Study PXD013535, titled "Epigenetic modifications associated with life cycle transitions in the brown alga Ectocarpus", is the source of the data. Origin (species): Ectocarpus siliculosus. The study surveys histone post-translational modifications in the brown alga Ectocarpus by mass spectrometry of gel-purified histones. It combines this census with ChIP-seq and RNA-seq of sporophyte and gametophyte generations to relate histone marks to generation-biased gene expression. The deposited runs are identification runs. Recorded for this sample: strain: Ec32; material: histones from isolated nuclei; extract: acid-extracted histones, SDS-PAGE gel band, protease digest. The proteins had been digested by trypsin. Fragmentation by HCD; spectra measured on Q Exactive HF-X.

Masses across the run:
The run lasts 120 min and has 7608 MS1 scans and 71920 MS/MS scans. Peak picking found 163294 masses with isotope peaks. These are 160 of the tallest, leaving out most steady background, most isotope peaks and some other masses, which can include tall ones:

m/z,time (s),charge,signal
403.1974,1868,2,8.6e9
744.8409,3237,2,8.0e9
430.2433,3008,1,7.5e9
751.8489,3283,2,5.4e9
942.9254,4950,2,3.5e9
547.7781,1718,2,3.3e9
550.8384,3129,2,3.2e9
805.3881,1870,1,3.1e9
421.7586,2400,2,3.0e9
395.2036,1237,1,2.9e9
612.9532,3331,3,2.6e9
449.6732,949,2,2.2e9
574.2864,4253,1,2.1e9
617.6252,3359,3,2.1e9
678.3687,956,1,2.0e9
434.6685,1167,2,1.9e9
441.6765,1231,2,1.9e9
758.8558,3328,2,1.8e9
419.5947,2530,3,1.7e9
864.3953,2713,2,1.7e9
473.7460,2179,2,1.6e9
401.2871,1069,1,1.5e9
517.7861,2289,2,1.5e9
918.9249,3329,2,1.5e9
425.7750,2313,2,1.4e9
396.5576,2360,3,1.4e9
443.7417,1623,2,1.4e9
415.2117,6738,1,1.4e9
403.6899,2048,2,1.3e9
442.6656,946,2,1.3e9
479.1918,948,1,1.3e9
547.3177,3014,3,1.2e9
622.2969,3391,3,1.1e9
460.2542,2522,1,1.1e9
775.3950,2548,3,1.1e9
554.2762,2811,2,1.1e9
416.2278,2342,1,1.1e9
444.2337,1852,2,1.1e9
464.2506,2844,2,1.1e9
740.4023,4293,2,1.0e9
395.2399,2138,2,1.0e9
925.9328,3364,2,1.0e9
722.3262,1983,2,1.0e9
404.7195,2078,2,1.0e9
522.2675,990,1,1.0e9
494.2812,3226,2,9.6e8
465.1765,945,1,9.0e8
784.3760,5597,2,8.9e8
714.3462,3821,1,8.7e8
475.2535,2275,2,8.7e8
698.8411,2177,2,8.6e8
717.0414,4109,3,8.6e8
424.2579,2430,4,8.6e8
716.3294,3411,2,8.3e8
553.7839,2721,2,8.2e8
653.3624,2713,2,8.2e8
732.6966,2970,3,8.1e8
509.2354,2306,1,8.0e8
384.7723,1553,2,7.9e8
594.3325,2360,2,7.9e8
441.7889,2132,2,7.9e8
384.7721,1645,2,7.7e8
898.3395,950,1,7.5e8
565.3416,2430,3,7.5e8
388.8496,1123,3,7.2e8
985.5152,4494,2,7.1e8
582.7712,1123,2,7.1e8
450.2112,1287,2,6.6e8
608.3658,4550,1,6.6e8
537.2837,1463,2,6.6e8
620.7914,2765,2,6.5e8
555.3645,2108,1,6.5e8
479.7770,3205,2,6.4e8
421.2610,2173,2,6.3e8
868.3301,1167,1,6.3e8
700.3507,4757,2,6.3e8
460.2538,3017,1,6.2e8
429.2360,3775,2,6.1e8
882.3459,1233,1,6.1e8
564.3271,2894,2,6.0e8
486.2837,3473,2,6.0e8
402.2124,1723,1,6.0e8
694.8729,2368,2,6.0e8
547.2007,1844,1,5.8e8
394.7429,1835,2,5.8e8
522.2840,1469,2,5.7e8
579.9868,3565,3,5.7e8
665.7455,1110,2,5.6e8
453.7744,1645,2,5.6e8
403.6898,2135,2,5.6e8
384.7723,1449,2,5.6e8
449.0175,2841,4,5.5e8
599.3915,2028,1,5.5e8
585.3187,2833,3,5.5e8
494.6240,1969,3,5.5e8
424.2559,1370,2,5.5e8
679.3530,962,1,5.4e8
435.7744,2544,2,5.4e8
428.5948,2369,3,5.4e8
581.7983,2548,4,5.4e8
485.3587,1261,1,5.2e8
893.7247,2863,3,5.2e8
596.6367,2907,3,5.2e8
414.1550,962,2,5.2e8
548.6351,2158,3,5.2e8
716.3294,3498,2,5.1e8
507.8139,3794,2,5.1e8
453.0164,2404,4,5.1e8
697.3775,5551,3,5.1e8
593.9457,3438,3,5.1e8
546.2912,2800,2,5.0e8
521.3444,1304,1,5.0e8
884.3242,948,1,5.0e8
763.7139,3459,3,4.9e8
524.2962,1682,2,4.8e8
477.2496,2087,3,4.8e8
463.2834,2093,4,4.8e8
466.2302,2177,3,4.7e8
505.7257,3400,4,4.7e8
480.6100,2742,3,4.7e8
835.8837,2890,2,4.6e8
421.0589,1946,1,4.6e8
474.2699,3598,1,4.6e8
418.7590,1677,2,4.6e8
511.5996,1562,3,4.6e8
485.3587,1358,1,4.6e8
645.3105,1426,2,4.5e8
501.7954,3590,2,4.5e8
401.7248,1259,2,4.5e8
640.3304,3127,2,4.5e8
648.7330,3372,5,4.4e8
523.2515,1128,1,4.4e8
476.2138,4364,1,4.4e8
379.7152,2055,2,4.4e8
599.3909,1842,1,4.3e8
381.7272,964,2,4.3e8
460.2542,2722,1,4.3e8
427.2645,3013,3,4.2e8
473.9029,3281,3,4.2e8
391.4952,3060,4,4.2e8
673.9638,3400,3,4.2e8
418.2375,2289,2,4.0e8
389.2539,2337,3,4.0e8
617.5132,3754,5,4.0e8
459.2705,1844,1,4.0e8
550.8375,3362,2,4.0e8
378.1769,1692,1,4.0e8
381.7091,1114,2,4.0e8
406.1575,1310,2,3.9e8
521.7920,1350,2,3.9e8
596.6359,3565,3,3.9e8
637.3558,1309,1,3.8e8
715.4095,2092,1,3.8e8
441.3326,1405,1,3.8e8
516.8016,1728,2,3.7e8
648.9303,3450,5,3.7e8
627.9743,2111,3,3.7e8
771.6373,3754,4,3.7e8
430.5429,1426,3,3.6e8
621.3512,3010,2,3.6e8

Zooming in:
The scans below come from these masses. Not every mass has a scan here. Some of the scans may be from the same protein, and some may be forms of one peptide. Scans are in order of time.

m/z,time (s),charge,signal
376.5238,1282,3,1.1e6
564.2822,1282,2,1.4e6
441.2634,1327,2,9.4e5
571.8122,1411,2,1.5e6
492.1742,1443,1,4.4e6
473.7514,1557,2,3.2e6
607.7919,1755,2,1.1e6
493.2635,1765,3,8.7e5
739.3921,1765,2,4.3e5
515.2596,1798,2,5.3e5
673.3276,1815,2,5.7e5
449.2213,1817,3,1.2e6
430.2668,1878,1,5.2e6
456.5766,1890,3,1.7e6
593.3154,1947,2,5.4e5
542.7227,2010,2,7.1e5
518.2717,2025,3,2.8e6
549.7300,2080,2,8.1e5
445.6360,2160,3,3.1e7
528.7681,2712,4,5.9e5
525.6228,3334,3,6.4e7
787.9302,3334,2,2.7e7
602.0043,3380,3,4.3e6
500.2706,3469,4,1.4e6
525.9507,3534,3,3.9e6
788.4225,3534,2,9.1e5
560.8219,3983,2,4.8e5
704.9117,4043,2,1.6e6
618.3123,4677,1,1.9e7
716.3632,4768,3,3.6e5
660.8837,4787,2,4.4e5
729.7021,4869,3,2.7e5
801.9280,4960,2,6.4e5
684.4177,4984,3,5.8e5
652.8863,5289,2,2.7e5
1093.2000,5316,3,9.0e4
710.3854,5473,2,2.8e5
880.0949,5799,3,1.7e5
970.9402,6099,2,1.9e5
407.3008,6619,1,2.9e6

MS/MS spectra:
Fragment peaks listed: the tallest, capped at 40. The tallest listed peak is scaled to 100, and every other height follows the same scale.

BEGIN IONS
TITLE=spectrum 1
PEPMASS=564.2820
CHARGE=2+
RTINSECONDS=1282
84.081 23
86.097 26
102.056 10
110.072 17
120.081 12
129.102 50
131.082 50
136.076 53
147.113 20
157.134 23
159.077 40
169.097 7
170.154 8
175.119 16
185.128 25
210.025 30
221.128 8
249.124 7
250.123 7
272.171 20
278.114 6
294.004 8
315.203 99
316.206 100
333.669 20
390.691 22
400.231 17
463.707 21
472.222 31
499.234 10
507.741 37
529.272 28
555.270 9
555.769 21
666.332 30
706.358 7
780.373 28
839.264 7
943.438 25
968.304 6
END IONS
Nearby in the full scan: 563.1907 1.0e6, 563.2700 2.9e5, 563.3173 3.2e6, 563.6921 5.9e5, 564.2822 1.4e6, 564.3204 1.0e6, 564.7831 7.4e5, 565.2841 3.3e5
Annotation: [(86.097, "imm. L/I"), (102.056, "imm. E"), (110.072, "imm. H"), (136.076, "imm. Y"), (157.134, "a2"), (175.119, "y1"), (185.128, "b2"), (272.171, "y2"), (278.114, "int. YN"), (333.669, "y5^2"), (390.691, "y6^2"), (400.231, "y3"), (463.707, "y7-NH3^2"), (472.222, "y7^2"), (507.741, "y8^2"), (529.272, "y4"), (555.769, "p-NH3^2"), (666.332, "y5"), (780.373, "y6"), (943.438, "y7")]
Best match: LAYNHEQPR [0.99]
From: Arrestin-like N-terminal domain-containing protein (Esi_0309_0041, D7FWP6)

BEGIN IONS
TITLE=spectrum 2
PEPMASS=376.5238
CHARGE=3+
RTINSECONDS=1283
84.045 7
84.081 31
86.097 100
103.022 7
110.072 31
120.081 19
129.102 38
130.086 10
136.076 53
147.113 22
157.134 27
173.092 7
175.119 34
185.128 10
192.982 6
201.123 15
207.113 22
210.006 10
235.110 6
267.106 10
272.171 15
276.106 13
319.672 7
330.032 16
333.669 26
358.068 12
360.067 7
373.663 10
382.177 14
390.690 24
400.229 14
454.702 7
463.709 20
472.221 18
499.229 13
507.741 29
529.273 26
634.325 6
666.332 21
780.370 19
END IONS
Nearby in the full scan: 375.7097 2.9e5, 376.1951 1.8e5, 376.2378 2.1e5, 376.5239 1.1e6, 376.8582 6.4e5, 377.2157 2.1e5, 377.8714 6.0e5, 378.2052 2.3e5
The same neutral mass as scan 1, in a different charge state and at about the same time. Shared peaks include that scan's y3, y4, y5, y5^2, y6, y6^2, y7^2 and y8^2.
Annotation: [(84.045, "imm. E-H2O"), (86.097, "imm. L/I"), (110.072, "imm. H"), (136.076, "imm. Y"), (157.134, "a2"), (175.119, "y1"), (185.128, "b2"), (207.113, "int. AY-CO"), (235.110, "int. AY"), (267.106, "int. HE"), (272.171, "y2"), (333.669, "y5^2"), (382.177, "y6-NH3^2"), (390.690, "y6^2"), (400.229, "y3"), (463.709, "y7-NH3^2"), (472.221, "y7^2"), (499.229, "y8-NH3^2"), (507.741, "y8^2"), (529.273, "y4"), (666.332, "y5"), (780.370, "y6")]
Best match: LAYNHEQPR [0.99]
From: Arrestin-like N-terminal domain-containing protein (Esi_0309_0041, D7FWP6)

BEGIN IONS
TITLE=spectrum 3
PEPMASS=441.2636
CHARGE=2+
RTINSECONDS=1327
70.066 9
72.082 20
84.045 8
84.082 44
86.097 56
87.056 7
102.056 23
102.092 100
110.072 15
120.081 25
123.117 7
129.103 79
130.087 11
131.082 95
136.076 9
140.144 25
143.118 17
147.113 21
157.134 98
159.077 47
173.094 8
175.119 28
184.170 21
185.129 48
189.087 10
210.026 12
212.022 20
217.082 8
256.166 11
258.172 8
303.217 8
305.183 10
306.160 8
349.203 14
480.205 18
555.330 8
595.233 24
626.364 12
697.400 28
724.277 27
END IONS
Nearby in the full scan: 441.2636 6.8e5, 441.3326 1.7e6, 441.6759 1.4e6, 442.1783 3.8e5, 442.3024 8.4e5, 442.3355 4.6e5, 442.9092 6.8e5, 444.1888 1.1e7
Annotation: [(84.082, "imm. K-NH3"), (86.097, "imm. L/I"), (110.072, "imm. H"), (129.103, "y1-H2O"), (130.087, "y1-NH3"), (147.113, "y1"), (157.134, "a2"), (185.129, "b2"), (256.166, "b3"), (305.183, "y3"), (349.203, "y7^2"), (555.330, "y5"), (626.364, "y6"), (697.400, "y7")]
Best match: ALAAIHGTK [0.99]
From: Similar to Uncharacterized protein conserved in bacteria with a cystatin-like fold (Esi_0027_0139, D7FUG3)

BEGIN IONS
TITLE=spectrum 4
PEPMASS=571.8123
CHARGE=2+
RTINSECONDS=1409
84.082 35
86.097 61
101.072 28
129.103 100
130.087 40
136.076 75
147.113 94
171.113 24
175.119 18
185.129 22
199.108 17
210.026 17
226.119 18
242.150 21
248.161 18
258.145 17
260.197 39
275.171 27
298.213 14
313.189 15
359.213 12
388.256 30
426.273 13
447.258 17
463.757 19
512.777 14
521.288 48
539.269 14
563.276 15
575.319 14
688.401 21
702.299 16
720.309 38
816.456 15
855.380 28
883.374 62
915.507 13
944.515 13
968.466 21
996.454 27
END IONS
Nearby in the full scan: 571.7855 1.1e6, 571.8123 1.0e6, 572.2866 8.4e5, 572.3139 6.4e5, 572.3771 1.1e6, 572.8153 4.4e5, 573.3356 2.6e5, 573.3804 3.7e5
Annotation: [(84.082, "imm. K-NH3"), (86.097, "imm. L/I"), (101.072, "imm. Q"), (129.103, "y1-H2O"), (130.087, "y1-NH3"), (147.113, "y1"), (171.113, "a2"), (199.108, "b2"), (248.161, "y2"), (313.189, "int. LQA"), (447.258, "y4"), (463.757, "y8-H2O^2"), (512.777, "y9-NH3^2"), (521.288, "y9^2"), (575.319, "y5"), (688.401, "y6"), (816.456, "y7"), (944.515, "y8")]
Best match: TPQQLQAQTK [0.99]
From: Similar to ankyrin 2,3/unc44, partial (Esi_0133_0025, D7FJD5)

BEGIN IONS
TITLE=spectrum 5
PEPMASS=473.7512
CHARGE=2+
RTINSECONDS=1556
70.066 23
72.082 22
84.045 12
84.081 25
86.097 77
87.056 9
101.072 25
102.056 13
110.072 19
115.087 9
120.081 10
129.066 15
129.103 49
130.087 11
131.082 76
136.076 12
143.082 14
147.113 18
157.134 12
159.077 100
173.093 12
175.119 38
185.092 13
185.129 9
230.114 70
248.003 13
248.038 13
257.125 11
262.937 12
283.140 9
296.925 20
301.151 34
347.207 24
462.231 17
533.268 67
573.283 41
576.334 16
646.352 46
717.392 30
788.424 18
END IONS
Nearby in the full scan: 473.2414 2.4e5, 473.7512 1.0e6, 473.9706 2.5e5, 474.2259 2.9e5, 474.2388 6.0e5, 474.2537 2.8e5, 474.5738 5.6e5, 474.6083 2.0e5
Annotation: [(86.097, "imm. L/I"), (115.087, "int. AA-CO"), (131.082, "a2"), (143.082, "int. AA"), (157.134, "int. AI-CO"), (159.077, "b2"), (173.093, "int. TA"), (175.119, "y1"), (185.129, "int. AI"), (230.114, "b3"), (283.140, "b4-H2O"), (301.151, "b4"), (347.207, "y3"), (462.231, "y4"), (533.268, "y5"), (646.352, "y6"), (717.392, "y7"), (788.424, "y8")]
Best match: SAAAIADTAR [0.99]
From: Arrestin-like N-terminal domain-containing protein (Esi_0309_0041, D7FWP6)

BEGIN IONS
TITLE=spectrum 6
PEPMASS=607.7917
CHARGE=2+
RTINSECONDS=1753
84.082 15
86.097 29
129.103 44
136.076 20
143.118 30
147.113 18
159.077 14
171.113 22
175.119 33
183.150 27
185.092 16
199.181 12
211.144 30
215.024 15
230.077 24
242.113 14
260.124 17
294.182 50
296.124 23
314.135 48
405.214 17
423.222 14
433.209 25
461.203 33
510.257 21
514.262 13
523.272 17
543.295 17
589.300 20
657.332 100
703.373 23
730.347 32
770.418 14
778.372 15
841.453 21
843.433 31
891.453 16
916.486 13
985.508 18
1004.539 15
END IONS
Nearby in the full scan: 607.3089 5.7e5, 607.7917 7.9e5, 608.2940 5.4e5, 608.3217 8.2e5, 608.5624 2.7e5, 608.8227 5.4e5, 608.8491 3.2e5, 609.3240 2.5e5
Annotation: [(86.097, "imm. L/I"), (175.119, "y1"), (230.077, "b2"), (657.332, "y6"), (770.418, "y7"), (841.453, "y8"), (985.508, "y10")]
Best match: NDGSALPQEAGR [0.90]
From: Uncharacterized protein (Esi_0012_0033, D8LDF5)

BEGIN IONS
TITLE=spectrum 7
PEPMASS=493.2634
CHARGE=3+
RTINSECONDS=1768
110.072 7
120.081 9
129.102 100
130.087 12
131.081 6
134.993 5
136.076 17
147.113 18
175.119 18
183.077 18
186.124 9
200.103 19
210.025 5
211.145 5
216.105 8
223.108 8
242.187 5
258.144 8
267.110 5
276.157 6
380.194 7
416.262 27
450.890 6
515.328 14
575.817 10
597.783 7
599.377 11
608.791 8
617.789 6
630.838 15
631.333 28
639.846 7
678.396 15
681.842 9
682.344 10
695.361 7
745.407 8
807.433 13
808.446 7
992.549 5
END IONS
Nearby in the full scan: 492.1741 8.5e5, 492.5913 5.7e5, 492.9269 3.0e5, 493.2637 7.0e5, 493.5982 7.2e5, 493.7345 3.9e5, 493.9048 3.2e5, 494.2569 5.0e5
Annotation: [(136.076, "imm. Y"), (175.119, "y1"), (183.077, "b2-NH3"), (186.124, "int. GK"), (200.103, "b2"), (258.144, "int. KE"), (416.262, "y4"), (515.328, "y5"), (575.817, "y11^2"), (630.838, "y12-H2O^2"), (631.333, "y12-NH3^2"), (639.846, "y12^2"), (678.396, "y6"), (695.361, "y13-NH3^2"), (807.433, "y7"), (992.549, "y9")]
Best match: AQQSAGKEYVGLAR [0.99]
From: Uncharacterized protein (Esi_0014_0115, D8LEX4)

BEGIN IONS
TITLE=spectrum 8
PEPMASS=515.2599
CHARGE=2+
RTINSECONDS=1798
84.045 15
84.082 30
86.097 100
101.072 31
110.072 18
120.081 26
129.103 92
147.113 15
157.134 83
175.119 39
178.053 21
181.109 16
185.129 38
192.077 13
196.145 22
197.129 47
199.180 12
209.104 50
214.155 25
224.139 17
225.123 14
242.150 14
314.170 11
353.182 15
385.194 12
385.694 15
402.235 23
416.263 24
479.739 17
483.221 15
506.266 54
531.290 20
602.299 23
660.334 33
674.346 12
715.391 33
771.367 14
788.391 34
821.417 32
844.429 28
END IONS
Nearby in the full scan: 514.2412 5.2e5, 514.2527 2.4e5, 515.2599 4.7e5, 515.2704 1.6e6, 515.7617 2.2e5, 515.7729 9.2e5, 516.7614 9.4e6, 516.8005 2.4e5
Annotation: [(84.045, "imm. E-H2O"), (86.097, "imm. L/I"), (110.072, "imm. H"), (120.081, "imm. F"), (175.119, "y1"), (181.109, "a2"), (209.104, "b2"), (242.150, "int. ALG"), (314.170, "int. EAL"), (416.263, "y4"), (479.739, "y8^2"), (674.346, "y6"), (821.417, "y7")]
Best match: AHFEEALGR [0.99]
From: Flagellar associated protein (Esi_0057_0096, D7G4L0)

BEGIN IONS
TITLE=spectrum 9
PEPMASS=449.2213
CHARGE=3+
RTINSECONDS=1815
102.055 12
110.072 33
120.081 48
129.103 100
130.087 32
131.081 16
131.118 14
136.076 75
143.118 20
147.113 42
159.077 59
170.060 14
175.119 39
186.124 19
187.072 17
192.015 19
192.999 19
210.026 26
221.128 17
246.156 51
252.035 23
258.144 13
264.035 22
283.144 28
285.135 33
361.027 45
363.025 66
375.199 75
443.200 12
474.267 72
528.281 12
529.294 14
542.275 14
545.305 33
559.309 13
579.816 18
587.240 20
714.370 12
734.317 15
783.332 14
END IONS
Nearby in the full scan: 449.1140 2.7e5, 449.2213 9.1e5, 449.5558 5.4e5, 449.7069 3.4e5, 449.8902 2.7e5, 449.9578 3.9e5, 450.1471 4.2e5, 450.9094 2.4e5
Annotation: [(102.055, "imm. E"), (110.072, "imm. H"), (120.081, "imm. F"), (175.119, "y1"), (246.156, "y2"), (258.144, "int. SAV"), (285.135, "b2"), (375.199, "y3"), (443.200, "b4"), (474.267, "y4"), (528.281, "y5-NH3"), (542.275, "b5"), (545.305, "y5")]
Best match: FHSAVDGSAVEAR [0.99]
From: Uncharacterized protein (Esi_0014_0115, D8LEX4)

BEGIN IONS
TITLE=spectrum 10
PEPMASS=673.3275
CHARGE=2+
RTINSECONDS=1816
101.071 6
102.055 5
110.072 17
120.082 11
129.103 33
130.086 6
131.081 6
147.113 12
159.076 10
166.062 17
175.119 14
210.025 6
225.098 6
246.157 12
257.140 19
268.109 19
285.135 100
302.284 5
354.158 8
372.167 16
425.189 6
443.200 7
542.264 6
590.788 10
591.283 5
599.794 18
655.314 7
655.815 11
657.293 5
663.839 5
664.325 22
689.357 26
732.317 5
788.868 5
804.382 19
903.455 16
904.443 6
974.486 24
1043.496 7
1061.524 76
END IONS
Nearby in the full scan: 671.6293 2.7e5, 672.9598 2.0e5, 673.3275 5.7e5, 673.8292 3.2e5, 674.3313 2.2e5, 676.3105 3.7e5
Same neutral mass as scan 9, at another charge and at about the same time. The peaks in common include that scan's b2, b4, y1 and y2.
Annotation: [(102.055, "imm. E"), (110.072, "imm. H"), (120.082, "imm. F"), (131.081, "int. SA-CO"), (159.076, "int. SA"), (175.119, "y1"), (225.098, "int. HS"), (246.157, "y2"), (257.140, "a2"), (285.135, "b2"), (354.158, "b3-H2O"), (372.167, "b3"), (425.189, "b4-H2O"), (443.200, "b4"), (590.788, "y12-H2O^2"), (591.283, "y12-NH3^2"), (599.794, "y12^2"), (657.293, "b6"), (664.325, "p-H2O^2"), (689.357, "y7"), (804.382, "y8"), (903.455, "y9"), (974.486, "y10"), (1061.524, "y11")]
Best match: FHSAVDGSAVEAR [0.99]
From: Uncharacterized protein (Esi_0014_0115, D8LEX4)

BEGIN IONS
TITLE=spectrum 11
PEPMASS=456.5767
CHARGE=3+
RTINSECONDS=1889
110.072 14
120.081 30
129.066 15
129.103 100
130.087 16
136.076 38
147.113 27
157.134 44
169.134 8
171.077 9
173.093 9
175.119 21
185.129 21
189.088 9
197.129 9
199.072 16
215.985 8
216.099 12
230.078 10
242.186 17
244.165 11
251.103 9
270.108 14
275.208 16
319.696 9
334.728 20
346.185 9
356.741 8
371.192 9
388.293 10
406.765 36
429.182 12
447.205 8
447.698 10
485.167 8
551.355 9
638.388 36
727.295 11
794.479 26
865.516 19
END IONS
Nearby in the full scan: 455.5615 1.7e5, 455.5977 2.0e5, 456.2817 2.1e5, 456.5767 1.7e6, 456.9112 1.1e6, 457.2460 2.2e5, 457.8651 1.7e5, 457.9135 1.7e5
Annotation: [(129.103, "y1-H2O"), (130.087, "y1-NH3"), (136.076, "imm. Y"), (147.113, "y1"), (199.072, "b2-NH3"), (216.099, "b2"), (275.208, "y2"), (319.696, "y5^2"), (388.293, "y3"), (551.355, "y4"), (638.388, "y5"), (794.479, "y7"), (865.516, "y8")]
Best match: TNDTAAGVSYLKK [0.99]
From: Similar to Uncharacterized protein conserved in bacteria with a cystatin-like fold (Esi_0027_0139, D7FUG3)

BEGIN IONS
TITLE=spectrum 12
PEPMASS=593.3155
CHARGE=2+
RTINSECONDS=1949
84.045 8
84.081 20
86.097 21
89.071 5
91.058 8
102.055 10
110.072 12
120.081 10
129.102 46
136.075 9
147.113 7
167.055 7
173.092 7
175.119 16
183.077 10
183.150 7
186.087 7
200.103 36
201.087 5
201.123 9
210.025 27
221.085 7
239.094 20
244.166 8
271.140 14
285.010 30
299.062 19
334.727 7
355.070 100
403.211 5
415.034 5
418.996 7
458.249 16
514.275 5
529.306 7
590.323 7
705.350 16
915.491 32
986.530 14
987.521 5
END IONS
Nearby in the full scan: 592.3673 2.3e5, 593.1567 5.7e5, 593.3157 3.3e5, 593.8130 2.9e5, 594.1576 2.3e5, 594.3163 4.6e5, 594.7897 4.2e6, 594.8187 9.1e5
Annotation: [(84.045, "imm. Q-NH3"), (86.097, "imm. L/I"), (175.119, "y1"), (183.077, "b2-NH3"), (200.103, "b2"), (271.140, "b3"), (458.249, "y9^2"), (590.323, "y6"), (705.350, "y7"), (915.491, "y9"), (986.530, "y10")]
Best match: AQAPIDTATAAR [0.90]
From: Oxidoreductase (Esi_0020_0018, D8LHS3)

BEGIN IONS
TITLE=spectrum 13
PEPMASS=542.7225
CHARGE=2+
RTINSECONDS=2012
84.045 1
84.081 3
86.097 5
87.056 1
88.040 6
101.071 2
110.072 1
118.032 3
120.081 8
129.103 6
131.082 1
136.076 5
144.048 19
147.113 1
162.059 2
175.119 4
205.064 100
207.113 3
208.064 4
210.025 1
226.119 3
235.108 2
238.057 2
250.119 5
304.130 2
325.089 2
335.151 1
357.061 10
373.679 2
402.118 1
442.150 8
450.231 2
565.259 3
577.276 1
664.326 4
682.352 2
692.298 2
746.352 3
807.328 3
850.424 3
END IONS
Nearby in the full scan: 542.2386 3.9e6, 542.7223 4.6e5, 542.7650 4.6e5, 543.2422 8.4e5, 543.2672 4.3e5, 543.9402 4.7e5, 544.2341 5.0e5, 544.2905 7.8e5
Annotation: [(84.045, "imm. E-H2O"), (86.097, "imm. L/I"), (87.056, "a1"), (88.040, "imm. D"), (136.076, "imm. Y"), (175.119, "y1"), (250.119, "a2"), (335.151, "y2"), (577.276, "y4"), (692.298, "y5"), (807.328, "y6")]
Best match: NYDDLEC[+57.0215]R [0.85]
From: Uncharacterized protein (Esi_0014_0115, D8LEX4)
Probable second peptide in the scan: FSSVVDSTSR (2+, m/z 542.77): b2 235.108, y4 450.231, y5 565.259, y6 664.326, y8 850.424

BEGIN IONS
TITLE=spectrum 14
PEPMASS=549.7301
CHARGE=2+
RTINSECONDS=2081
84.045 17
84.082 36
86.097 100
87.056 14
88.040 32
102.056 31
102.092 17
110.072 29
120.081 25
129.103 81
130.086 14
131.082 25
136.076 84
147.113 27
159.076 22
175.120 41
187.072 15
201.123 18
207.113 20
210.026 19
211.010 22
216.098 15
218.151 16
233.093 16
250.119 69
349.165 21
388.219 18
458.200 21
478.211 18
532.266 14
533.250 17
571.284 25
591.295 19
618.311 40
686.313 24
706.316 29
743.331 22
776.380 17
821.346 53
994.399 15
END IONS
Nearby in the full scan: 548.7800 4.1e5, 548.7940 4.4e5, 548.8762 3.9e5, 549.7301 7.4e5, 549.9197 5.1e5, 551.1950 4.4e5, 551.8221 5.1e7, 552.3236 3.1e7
Relative to scan 13, the neutral mass is about 14.02 Da heavier. Moved by the same mass: that scan's y2 to 349.165, y4 to 591.295, y5 to 706.316, y6 to 821.346.
Annotation: [(84.045, "imm. E-H2O"), (86.097, "imm. L/I"), (87.056, "a1"), (88.040, "imm. D"), (102.056, "imm. E"), (136.076, "imm. Y"), (250.119, "a2"), (349.165, "y2"), (478.211, "y3"), (591.295, "y4"), (706.316, "y5"), (821.346, "y6")]
Best match: NYDDLEC[+57.0215]R[+14.0157] [0.90]
From: Uncharacterized protein (Esi_0014_0115, D8LEX4)

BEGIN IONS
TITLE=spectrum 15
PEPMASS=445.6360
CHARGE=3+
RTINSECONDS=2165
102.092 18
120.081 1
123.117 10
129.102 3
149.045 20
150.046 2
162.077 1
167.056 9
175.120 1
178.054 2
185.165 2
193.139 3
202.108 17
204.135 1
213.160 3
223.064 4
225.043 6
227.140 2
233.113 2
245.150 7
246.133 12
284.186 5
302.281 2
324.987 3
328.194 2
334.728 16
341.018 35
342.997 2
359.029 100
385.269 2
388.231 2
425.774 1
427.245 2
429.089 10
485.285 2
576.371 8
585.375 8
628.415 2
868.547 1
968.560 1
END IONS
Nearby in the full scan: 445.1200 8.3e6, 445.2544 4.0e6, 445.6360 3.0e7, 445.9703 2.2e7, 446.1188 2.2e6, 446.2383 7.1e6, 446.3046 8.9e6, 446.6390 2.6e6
Annotation: no ion series assigned
Best match: no peptide assigned

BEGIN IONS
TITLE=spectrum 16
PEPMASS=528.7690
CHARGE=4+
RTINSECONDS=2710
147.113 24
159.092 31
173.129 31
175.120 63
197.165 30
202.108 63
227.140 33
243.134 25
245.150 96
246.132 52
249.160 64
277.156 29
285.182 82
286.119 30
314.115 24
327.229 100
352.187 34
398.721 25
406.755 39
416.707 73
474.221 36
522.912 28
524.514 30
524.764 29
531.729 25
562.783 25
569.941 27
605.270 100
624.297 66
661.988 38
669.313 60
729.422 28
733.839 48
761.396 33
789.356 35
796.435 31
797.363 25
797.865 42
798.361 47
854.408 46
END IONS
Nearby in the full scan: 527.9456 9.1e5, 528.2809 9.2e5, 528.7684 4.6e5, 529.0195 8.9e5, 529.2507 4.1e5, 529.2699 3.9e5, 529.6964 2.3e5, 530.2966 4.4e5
Annotation: no ion series assigned
Best match: unknown

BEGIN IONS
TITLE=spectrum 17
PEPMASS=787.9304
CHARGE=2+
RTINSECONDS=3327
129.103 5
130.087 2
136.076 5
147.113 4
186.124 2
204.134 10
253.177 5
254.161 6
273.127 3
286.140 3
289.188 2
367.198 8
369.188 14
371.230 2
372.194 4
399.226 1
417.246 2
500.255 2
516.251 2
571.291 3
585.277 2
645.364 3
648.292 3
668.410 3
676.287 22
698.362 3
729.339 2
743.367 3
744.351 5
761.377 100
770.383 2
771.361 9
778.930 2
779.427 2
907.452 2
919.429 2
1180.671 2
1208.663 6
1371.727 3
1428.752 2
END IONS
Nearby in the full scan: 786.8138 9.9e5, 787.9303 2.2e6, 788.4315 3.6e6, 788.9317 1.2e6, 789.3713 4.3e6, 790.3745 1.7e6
Annotation: [(129.103, "y1-H2O"), (130.087, "y1-NH3"), (136.076, "imm. Y"), (147.113, "y1"), (186.124, "y2-H2O"), (204.134, "y2"), (286.140, "b3"), (367.198, "y3"), (371.230, "a4"), (399.226, "b4"), (645.364, "y11^2"), (668.410, "b6"), (778.930, "p-H2O^2"), (779.427, "p-H2O^2 iso1"), (907.452, "y8"), (1180.671, "a11"), (1208.663, "b11"), (1371.727, "b12"), (1428.752, "b13")]
Best match: LGDILRPLNSEYGK [0.90]
From: Photosystem II reaction center protein H (psbH, D1J721)

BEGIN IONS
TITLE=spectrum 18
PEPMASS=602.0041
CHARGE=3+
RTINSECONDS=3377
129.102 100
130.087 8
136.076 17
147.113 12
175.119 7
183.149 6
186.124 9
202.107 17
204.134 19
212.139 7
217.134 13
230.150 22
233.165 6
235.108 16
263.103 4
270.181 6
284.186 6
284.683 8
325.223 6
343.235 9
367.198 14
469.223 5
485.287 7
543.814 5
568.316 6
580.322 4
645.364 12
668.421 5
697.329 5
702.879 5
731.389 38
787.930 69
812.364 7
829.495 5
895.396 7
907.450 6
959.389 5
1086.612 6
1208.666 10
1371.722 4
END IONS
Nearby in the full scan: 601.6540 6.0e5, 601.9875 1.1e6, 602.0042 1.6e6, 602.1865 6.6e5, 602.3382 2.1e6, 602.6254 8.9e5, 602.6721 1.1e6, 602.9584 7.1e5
Against scan 17, the neutral mass is about 229.14 Da heavier. Recurring here: that scan's y1, y2, y3, y8 and y11^2.
Annotation: [(129.102, "y1-H2O"), (130.087, "y1-NH3"), (136.076, "imm. Y"), (147.113, "y1"), (186.124, "y2-H2O"), (204.134, "y2"), (212.139, "b2-H2O"), (230.150, "b2"), (325.223, "b3-H2O"), (343.235, "b3"), (367.198, "y3"), (645.364, "y11^2"), (702.879, "y12^2"), (731.389, "y13^2"), (787.930, "y14^2"), (907.450, "y8")]
Best match: TKLGDILRPLNSEYGK [0.99]
From: Photosystem II reaction center protein H (psbH, D1J721)

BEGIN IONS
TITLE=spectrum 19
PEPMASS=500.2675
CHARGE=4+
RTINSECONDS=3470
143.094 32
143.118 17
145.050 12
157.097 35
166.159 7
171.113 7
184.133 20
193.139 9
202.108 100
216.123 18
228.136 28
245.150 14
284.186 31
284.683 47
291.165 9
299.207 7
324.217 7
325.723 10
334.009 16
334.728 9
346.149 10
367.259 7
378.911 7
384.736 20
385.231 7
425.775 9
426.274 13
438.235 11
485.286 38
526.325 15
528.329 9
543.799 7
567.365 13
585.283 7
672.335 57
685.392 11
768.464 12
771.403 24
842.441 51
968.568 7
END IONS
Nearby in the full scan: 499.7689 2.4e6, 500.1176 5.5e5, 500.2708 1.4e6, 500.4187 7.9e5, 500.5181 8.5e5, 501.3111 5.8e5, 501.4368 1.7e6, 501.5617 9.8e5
Annotation: no ion series assigned
Best match: unassigned
Seems to contain ions of: GVAVSFFGSK (2+, m/z 499.77): b2 157.097, b3 228.136, y3 291.165, y4 438.235, y6 672.335, y7 771.403, y8 842.441

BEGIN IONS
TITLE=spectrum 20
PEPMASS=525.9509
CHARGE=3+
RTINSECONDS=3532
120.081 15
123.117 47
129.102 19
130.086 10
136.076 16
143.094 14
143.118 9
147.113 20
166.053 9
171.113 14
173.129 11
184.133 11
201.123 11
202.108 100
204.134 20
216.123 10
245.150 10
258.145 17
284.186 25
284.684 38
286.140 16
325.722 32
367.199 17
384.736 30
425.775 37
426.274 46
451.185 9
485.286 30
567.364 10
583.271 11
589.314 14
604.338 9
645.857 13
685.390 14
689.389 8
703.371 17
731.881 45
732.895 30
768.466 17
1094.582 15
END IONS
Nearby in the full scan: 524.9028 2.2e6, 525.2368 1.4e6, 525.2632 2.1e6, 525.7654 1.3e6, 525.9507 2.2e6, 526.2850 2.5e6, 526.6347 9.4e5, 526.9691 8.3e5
Relative to scan 17, the neutral mass is about 0.98 Da heavier. Shared peaks include scan 17's b3, y1, y2 and y3. Shifted by that mass, divided by the ion's charge: that scan's y11^2 to 645.857.
Annotation: [(129.102, "y1-H2O"), (130.086, "y1-NH3"), (136.076, "imm. Y"), (143.118, "a2"), (147.113, "y1"), (171.113, "b2"), (204.134, "y2"), (258.145, "a3"), (286.140, "b3"), (367.199, "y3"), (583.271, "y5"), (589.314, "y10^2"), (645.857, "y11^2"), (703.371, "y12^2"), (731.881, "y13^2")]
Best match: LGDILRPLN[+0.9840]SEYGK [0.95]
From: Photosystem II reaction center protein H (psbH, D1J721)

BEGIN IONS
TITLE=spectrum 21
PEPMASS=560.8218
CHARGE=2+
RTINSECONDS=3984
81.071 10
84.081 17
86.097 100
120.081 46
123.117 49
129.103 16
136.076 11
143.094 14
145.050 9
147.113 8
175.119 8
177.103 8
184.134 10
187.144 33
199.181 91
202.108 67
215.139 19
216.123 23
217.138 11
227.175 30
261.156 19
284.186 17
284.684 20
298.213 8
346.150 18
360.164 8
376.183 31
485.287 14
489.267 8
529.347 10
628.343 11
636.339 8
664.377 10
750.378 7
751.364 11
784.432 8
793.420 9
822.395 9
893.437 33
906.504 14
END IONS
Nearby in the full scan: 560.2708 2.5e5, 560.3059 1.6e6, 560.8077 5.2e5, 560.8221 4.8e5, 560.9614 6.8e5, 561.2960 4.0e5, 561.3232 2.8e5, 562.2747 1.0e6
Annotation: [(86.097, "imm. L/I"), (120.081, "imm. F"), (175.119, "y1"), (187.144, "a2"), (215.139, "b2"), (664.377, "y6"), (793.420, "y7"), (906.504, "y8")]
Best match: TIIEGFALTR [0.80]
From: Protein translocase subunit SecA (secA, D1J779), if the peptide is right

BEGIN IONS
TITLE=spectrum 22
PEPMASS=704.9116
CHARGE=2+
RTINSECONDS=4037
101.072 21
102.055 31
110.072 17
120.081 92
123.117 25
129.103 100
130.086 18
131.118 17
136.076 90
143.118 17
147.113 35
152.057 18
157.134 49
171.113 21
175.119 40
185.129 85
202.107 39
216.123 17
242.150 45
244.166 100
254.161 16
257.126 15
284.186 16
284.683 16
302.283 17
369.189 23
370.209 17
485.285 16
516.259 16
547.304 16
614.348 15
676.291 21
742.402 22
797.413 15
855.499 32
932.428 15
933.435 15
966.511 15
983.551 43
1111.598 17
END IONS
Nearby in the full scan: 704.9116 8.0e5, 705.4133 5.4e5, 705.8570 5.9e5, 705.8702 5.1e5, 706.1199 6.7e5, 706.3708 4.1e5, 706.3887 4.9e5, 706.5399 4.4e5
Annotation: [(101.072, "imm. Q"), (102.055, "imm. E"), (129.103, "y1-H2O"), (130.086, "y1-NH3"), (147.113, "y1"), (157.134, "a2"), (185.129, "b2"), (244.166, "y2"), (370.209, "int. LQQ"), (547.304, "y9-H2O^2"), (614.348, "y5"), (742.402, "y6"), (855.499, "y7"), (966.511, "y8-NH3"), (983.551, "y8"), (1111.598, "y9")]
Best match: LALQQLQQELPK [0.99]
From: Similar to Uncharacterized protein conserved in bacteria with a cystatin-like fold (Esi_0027_0139, D7FUG3)

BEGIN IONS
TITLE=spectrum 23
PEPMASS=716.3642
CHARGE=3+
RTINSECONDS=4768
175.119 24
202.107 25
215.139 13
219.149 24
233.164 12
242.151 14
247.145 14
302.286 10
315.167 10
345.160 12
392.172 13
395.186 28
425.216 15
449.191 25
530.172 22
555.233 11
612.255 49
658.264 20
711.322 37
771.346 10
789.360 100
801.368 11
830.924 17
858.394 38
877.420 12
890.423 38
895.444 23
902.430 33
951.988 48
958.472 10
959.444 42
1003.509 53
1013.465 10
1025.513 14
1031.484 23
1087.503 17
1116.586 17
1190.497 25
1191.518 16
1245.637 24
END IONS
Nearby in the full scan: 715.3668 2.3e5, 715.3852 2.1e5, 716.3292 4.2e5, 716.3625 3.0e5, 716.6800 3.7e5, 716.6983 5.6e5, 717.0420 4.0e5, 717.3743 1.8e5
Annotation: [(395.186, "y7^2"), (530.172, "int. PSDDD"), (658.264, "int. PSDDDK"), (771.346, "y7-H2O"), (789.360, "y7"), (890.423, "b8"), (902.430, "y8"), (1003.509, "b9"), (1013.465, "y9-H2O"), (1031.484, "y9"), (1116.586, "b10"), (1245.637, "b11")]
Best match: KIGEFEADLIELPSDDDKL [0.90]
From: Uncharacterized protein (Esi_0012_0033, D8LDF5)

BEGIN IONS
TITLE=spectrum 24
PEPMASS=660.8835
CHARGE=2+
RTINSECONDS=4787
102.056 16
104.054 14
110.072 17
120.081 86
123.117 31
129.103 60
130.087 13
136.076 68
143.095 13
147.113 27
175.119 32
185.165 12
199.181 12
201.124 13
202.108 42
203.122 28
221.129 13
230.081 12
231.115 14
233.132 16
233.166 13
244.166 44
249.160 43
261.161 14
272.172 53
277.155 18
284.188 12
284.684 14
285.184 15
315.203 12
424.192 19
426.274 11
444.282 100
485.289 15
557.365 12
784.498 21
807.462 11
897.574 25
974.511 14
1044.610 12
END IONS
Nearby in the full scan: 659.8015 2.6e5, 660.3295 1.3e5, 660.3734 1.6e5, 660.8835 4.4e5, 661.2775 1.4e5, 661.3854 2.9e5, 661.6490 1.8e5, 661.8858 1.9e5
Annotation: [(104.054, "imm. M"), (129.103, "y1-H2O"), (130.087, "y1-NH3"), (136.076, "imm. Y"), (147.113, "y1"), (249.160, "a2"), (277.155, "b2"), (424.192, "b3"), (426.274, "y4-H2O"), (444.282, "y4"), (557.365, "y5"), (784.498, "y7"), (897.574, "y8"), (1044.610, "y9")]
Best match: LYM[+15.9949]INLIPSLK [0.99]
From: U2 small nuclear ribonucleoprotein A (RU2A, D8LSC4)

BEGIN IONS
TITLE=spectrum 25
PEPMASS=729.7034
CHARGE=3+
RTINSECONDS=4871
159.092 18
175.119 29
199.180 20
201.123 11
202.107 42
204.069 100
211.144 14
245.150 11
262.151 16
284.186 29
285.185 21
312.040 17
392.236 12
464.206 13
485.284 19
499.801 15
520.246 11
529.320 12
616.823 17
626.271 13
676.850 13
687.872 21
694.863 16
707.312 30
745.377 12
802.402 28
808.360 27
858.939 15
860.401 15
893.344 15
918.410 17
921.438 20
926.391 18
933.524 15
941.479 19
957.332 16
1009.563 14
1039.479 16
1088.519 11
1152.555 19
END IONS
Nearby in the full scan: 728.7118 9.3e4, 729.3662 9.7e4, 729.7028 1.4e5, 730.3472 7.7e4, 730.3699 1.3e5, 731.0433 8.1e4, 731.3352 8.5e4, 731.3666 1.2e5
Annotation: [(520.246, "b9^2"), (707.312, "y7"), (808.360, "y8"), (921.438, "y9"), (926.391, "b8"), (1039.479, "b9"), (1152.555, "b10")]
Best match: TFHDPAQELLIITGMGNNSK via the M+1 peak [0.90]
From: Predicted mitochondrial protein (Esi_0057_0051, D7G4I1)

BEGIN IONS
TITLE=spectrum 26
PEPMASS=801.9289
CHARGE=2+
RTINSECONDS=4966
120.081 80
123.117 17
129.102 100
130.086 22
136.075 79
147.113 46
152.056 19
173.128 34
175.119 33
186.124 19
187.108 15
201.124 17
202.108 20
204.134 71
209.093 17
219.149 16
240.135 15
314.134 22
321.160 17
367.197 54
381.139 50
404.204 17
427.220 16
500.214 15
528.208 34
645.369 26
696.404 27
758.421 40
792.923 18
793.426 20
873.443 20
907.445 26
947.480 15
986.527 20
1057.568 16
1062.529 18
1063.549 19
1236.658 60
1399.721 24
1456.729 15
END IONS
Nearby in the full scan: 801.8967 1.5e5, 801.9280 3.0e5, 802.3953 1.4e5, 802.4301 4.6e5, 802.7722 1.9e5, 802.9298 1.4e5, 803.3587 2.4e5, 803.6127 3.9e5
Against scan 17, the neutral mass is about 28.00 Da heavier. Recurring here: scan 17's y1, y2, y3, y8 and y11^2. Moved by the same mass: scan 17's b3 to 314.134, b4 to 427.220, b6 to 696.404, b11 to 1236.658, b12 to 1399.721.
Annotation: [(129.102, "y1-H2O"), (130.086, "y1-NH3"), (136.075, "imm. Y"), (147.113, "y1"), (186.124, "y2-H2O"), (187.108, "y2-NH3"), (204.134, "y2"), (314.134, "b3"), (367.197, "y3"), (427.220, "b4"), (645.369, "y11^2"), (696.404, "b6"), (792.923, "p-H2O^2"), (793.426, "p-H2O^2 iso1"), (907.445, "y8"), (1063.549, "y9"), (1236.658, "b11"), (1399.721, "b12"), (1456.729, "b13")]
Best match: [+27.9949]-LGDILRPLNSEYGK [0.85]
From: Photosystem II reaction center protein H (psbH, D1J721)

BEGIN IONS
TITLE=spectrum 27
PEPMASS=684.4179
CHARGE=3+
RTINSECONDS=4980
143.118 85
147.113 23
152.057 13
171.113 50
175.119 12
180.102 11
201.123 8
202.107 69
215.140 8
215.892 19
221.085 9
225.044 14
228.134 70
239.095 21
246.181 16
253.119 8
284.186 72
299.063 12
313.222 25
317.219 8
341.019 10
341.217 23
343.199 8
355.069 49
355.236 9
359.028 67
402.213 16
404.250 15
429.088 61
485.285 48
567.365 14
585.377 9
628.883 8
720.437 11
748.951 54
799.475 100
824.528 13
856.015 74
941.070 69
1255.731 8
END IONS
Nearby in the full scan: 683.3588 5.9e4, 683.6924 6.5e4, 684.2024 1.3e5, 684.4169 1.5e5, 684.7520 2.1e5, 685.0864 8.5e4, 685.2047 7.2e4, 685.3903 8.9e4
Annotation: [(143.118, "a2"), (147.113, "y1"), (171.113, "b2"), (201.123, "int. IS"), (215.140, "int. LT"), (228.134, "b3"), (246.181, "y2"), (313.222, "a4"), (317.219, "y3"), (341.217, "b4"), (343.199, "int. LTGA"), (355.236, "y7-H2O^2"), (404.250, "y4"), (720.437, "y13^2"), (748.951, "y14^2"), (799.475, "y15^2"), (824.528, "y8"), (856.015, "y16^2"), (941.070, "y18^2")]
Best match: AVGLLTGALFQRPPLISAVK [0.99]
From: Uncharacterized protein (Esi_0014_0115, D8LEX4)

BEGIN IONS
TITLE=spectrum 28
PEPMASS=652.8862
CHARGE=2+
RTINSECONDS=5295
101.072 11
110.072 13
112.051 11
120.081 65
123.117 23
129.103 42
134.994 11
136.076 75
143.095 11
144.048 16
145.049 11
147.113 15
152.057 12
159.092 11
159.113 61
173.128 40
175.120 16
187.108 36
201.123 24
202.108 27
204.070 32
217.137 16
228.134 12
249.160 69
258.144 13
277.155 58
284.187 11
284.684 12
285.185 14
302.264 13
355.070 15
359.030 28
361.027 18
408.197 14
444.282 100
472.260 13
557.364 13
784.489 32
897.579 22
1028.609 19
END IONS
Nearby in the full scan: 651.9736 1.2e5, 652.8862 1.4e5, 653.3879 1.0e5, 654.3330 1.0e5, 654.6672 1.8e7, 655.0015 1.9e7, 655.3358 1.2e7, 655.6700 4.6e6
Compared with scan 24, this peptide measures about 15.99 Da lighter. The peaks in common include that scan's b2, y1, y4, y5, y7 and y8. Moved by the same mass: scan 24's b3 to 408.197, y9 to 1028.609.
Annotation: [(129.103, "y1-H2O"), (136.076, "imm. Y"), (147.113, "y1"), (249.160, "a2"), (277.155, "b2"), (408.197, "b3"), (444.282, "y4"), (472.260, "int. MINL"), (557.364, "y5"), (784.489, "y7"), (897.579, "y8"), (1028.609, "y9")]
Best match: LYMINLIPSLK [0.99]
From: U2 small nuclear ribonucleoprotein A (RU2A, D8LSC4)

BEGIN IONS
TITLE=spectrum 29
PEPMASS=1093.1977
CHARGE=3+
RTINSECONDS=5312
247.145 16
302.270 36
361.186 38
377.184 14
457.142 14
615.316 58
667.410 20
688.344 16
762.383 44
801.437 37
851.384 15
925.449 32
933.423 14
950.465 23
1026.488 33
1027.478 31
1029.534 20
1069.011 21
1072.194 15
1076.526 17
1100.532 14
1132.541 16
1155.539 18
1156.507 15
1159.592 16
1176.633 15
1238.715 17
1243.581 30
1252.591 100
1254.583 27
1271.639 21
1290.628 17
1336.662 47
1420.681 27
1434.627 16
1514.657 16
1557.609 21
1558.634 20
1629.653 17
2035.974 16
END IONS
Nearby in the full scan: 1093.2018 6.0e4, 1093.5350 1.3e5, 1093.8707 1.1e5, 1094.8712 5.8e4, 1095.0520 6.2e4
Annotation: [(247.145, "b2"), (361.186, "b3"), (615.316, "y6"), (762.383, "y7"), (851.384, "b7"), (925.449, "y8"), (933.423, "b8-NH3"), (950.465, "b8"), (1026.488, "y9"), (1100.532, "y20^2"), (1155.539, "y10"), (1252.591, "y11"), (1271.639, "y23^2"), (1336.662, "y24-NH3^2"), (1514.657, "y13")]
Best match: FVNVEFDVKPGATLVFDM[+15.9949]PETYFGPNTAR [0.90]
From: Uncharacterized protein (Esi_0124_0071, D7FIV8)

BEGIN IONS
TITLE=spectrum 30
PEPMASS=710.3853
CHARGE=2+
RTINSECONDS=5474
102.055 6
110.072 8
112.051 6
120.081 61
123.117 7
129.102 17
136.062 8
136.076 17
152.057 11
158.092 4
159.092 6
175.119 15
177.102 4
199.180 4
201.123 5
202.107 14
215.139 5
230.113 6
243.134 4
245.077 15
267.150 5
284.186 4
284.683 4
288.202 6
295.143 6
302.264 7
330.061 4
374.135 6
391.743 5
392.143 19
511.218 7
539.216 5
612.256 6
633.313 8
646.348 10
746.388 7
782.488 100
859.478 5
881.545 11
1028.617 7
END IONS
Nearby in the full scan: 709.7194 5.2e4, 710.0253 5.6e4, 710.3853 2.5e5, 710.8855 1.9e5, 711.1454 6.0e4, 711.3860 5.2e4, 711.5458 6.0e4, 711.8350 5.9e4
Annotation: [(102.055, "a1"), (120.081, "imm. F"), (158.092, "y1-NH3"), (175.119, "y1"), (245.077, "b2"), (267.150, "int. FF-CO"), (288.202, "y2"), (295.143, "int. FF"), (374.135, "b3-H2O"), (391.743, "y7^2"), (392.143, "b3"), (511.218, "a4"), (539.216, "b4"), (782.488, "y7"), (881.545, "y8"), (1028.617, "y9")]
Best match: EDFFVPGINLIR [0.99]
From: Protein translocase subunit SecA (secA, D1J779)

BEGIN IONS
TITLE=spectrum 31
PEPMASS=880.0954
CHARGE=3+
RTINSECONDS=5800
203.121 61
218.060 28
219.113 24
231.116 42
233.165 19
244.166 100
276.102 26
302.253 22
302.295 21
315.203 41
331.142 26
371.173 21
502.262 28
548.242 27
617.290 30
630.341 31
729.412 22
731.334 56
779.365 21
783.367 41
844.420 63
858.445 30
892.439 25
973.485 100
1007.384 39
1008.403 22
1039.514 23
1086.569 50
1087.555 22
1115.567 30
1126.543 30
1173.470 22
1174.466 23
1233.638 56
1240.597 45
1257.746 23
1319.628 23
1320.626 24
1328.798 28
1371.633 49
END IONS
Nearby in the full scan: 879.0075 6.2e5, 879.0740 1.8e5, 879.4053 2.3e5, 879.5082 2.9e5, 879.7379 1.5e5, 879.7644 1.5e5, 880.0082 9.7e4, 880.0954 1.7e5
Annotation: [(219.113, "b2"), (244.166, "y2"), (315.203, "y3"), (630.341, "y6"), (729.412, "y7"), (973.485, "y9"), (1086.569, "y10"), (1173.470, "b11-H2O"), (1174.466, "b11-H2O iso1"), (1233.638, "y11")]
Best match: AFEEAEENSPSIVFIDEVDSIAPK via the M+2 peak [0.90]
From: Flagellar associated protein (Esi_0057_0096, D7G4L0)

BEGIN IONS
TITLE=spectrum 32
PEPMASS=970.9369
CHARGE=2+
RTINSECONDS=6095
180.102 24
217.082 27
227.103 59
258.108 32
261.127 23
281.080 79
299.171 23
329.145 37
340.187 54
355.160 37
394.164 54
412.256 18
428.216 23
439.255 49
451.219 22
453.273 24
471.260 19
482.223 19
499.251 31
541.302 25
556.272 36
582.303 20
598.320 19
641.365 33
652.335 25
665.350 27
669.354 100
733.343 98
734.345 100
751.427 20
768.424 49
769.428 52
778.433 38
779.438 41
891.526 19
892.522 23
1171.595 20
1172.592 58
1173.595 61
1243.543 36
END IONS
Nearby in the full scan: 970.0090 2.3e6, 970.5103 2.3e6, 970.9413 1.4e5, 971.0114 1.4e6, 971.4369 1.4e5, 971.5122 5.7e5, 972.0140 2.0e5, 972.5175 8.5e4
Annotation: [(734.345, "y11-NH3^2"), (1243.543, "y9")]
Best match: ETPEQIYDYFDFFAR [0.60]
From: Similar to Uncharacterized protein conserved in bacteria with a cystatin-like fold (Esi_0027_0139, D7FUG3), if the peptide is right

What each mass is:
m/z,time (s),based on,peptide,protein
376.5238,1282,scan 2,LAYNHEQPR,Arrestin-like N-terminal domain-containing protein (D7FWP6)
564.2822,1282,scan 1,LAYNHEQPR,Arrestin-like N-terminal domain-containing protein (D7FWP6)
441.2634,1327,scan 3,ALAAIHGTK,Similar to Uncharacterized protein conserved in bacteria with a cystatin-like fold (D7FUG3)
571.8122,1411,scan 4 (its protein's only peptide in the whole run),TPQQLQAQTK,"Similar to ankyrin 2,3/unc44, partial (D7FJD5) (rests on one peptide)"
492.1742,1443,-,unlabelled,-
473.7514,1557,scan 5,SAAAIADTAR,Arrestin-like N-terminal domain-containing protein (D7FWP6)
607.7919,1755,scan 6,NDGSALPQEAGR,Uncharacterized protein (D8LDF5)
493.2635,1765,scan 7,AQQSAGKEYVGLAR,Uncharacterized protein (D8LEX4)
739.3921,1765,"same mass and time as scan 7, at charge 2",AQQSAGKEYVGLAR,Uncharacterized protein (D8LEX4)
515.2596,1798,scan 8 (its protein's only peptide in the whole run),AHFEEALGR,Flagellar associated protein (D7G4L0) (rests on one peptide)
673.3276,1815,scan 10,FHSAVDGSAVEAR,Uncharacterized protein (D8LEX4)
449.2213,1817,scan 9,FHSAVDGSAVEAR,Uncharacterized protein (D8LEX4)
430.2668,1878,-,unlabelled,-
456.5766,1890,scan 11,TNDTAAGVSYLKK,Similar to Uncharacterized protein conserved in bacteria with a cystatin-like fold (D7FUG3)
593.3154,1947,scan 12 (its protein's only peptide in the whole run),AQAPIDTATAAR,Oxidoreductase (D8LHS3) (rests on one peptide)
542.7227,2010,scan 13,NYDDLEC[+57.0215]R,Uncharacterized protein (D8LEX4)
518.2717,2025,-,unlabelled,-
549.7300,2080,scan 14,NYDDLEC[+57.0215]R[+14.0157],Uncharacterized protein (D8LEX4)
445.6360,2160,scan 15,unlabelled,-
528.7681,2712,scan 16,unlabelled,-
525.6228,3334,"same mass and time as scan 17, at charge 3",LGDILRPLNSEYGK,psbH
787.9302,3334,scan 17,LGDILRPLNSEYGK,psbH
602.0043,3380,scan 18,TKLGDILRPLNSEYGK,psbH
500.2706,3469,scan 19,unlabelled,-
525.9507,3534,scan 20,LGDILRPLN[+0.9840]SEYGK,psbH
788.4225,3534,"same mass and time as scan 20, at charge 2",LGDILRPLN[+0.9840]SEYGK,psbH
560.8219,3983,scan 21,TIIEGFALTR (uncertain),"secA, if the peptide is right"
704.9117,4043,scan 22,LALQQLQQELPK,Similar to Uncharacterized protein conserved in bacteria with a cystatin-like fold (D7FUG3)
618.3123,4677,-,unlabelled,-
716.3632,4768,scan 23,KIGEFEADLIELPSDDDKL,Uncharacterized protein (D8LDF5)
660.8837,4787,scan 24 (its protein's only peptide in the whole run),LYM[+15.9949]INLIPSLK,RU2A (rests on one peptide)
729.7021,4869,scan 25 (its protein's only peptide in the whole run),TFHDPAQELLIITGMGNNSK via the M+1 peak,Predicted mitochondrial protein (D7G4I1) (rests on one peptide)
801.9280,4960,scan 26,[+27.9949]-LGDILRPLNSEYGK,psbH
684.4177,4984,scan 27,AVGLLTGALFQRPPLISAVK,Uncharacterized protein (D8LEX4)
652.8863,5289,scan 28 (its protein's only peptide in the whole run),LYMINLIPSLK,RU2A (rests on one peptide)
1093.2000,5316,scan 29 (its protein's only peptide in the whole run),FVNVEFDVKPGATLVFDM[+15.9949]PETYFGPNTAR,Uncharacterized protein (D7FIV8) (rests on one peptide)
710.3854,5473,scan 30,EDFFVPGINLIR,secA
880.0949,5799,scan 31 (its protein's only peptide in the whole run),AFEEAEENSPSIVFIDEVDSIAPK via the M+2 peak,Flagellar associated protein (D7G4L0) (rests on one peptide)
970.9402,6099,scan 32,ETPEQIYDYFDFFAR (uncertain),"Similar to Uncharacterized protein conserved in bacteria with a cystatin-like fold (D7FUG3), if the peptide is right"
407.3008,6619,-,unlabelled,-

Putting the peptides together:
- Scans 1, 2 and 5: 2 peptides of Arrestin-like N-terminal domain-containing protein (Esi_0309_0041, D7FWP6). These scans cover residues 294-303 and 373-381 of its 390 residues.
- Scans 3, 11 and 22: 3 peptides of Similar to Uncharacterized protein conserved in bacteria with a cystatin-like fold (Esi_0027_0139, D7FUG3). These scans cover residues 43-51, 59-71 and 88-99 of its 600 residues. Scan 32 may belong here too.
- Scans 6 and 23: 2 peptides of Uncharacterized protein (Esi_0012_0033, D8LDF5). These scans cover residues 197-208 and 332-350 of its 350 residues.
- Scans 7, 9, 10, 13, 14 and 27: 4 peptides of Uncharacterized protein (Esi_0014_0115, D8LEX4). These scans cover residues 58-65, 145-171 and 177-196 of its 512 residues.
- Scans 8 and 31: 2 peptides of Flagellar associated protein (Esi_0057_0096, D7G4L0). These scans cover residues 406-429 and 864-872 of its 932 residues.
- Scans 17, 18, 20 and 26: 2 peptides of Photosystem II reaction center protein H (psbH, D1J721). These scans cover residues 5-20 of its 67 residues.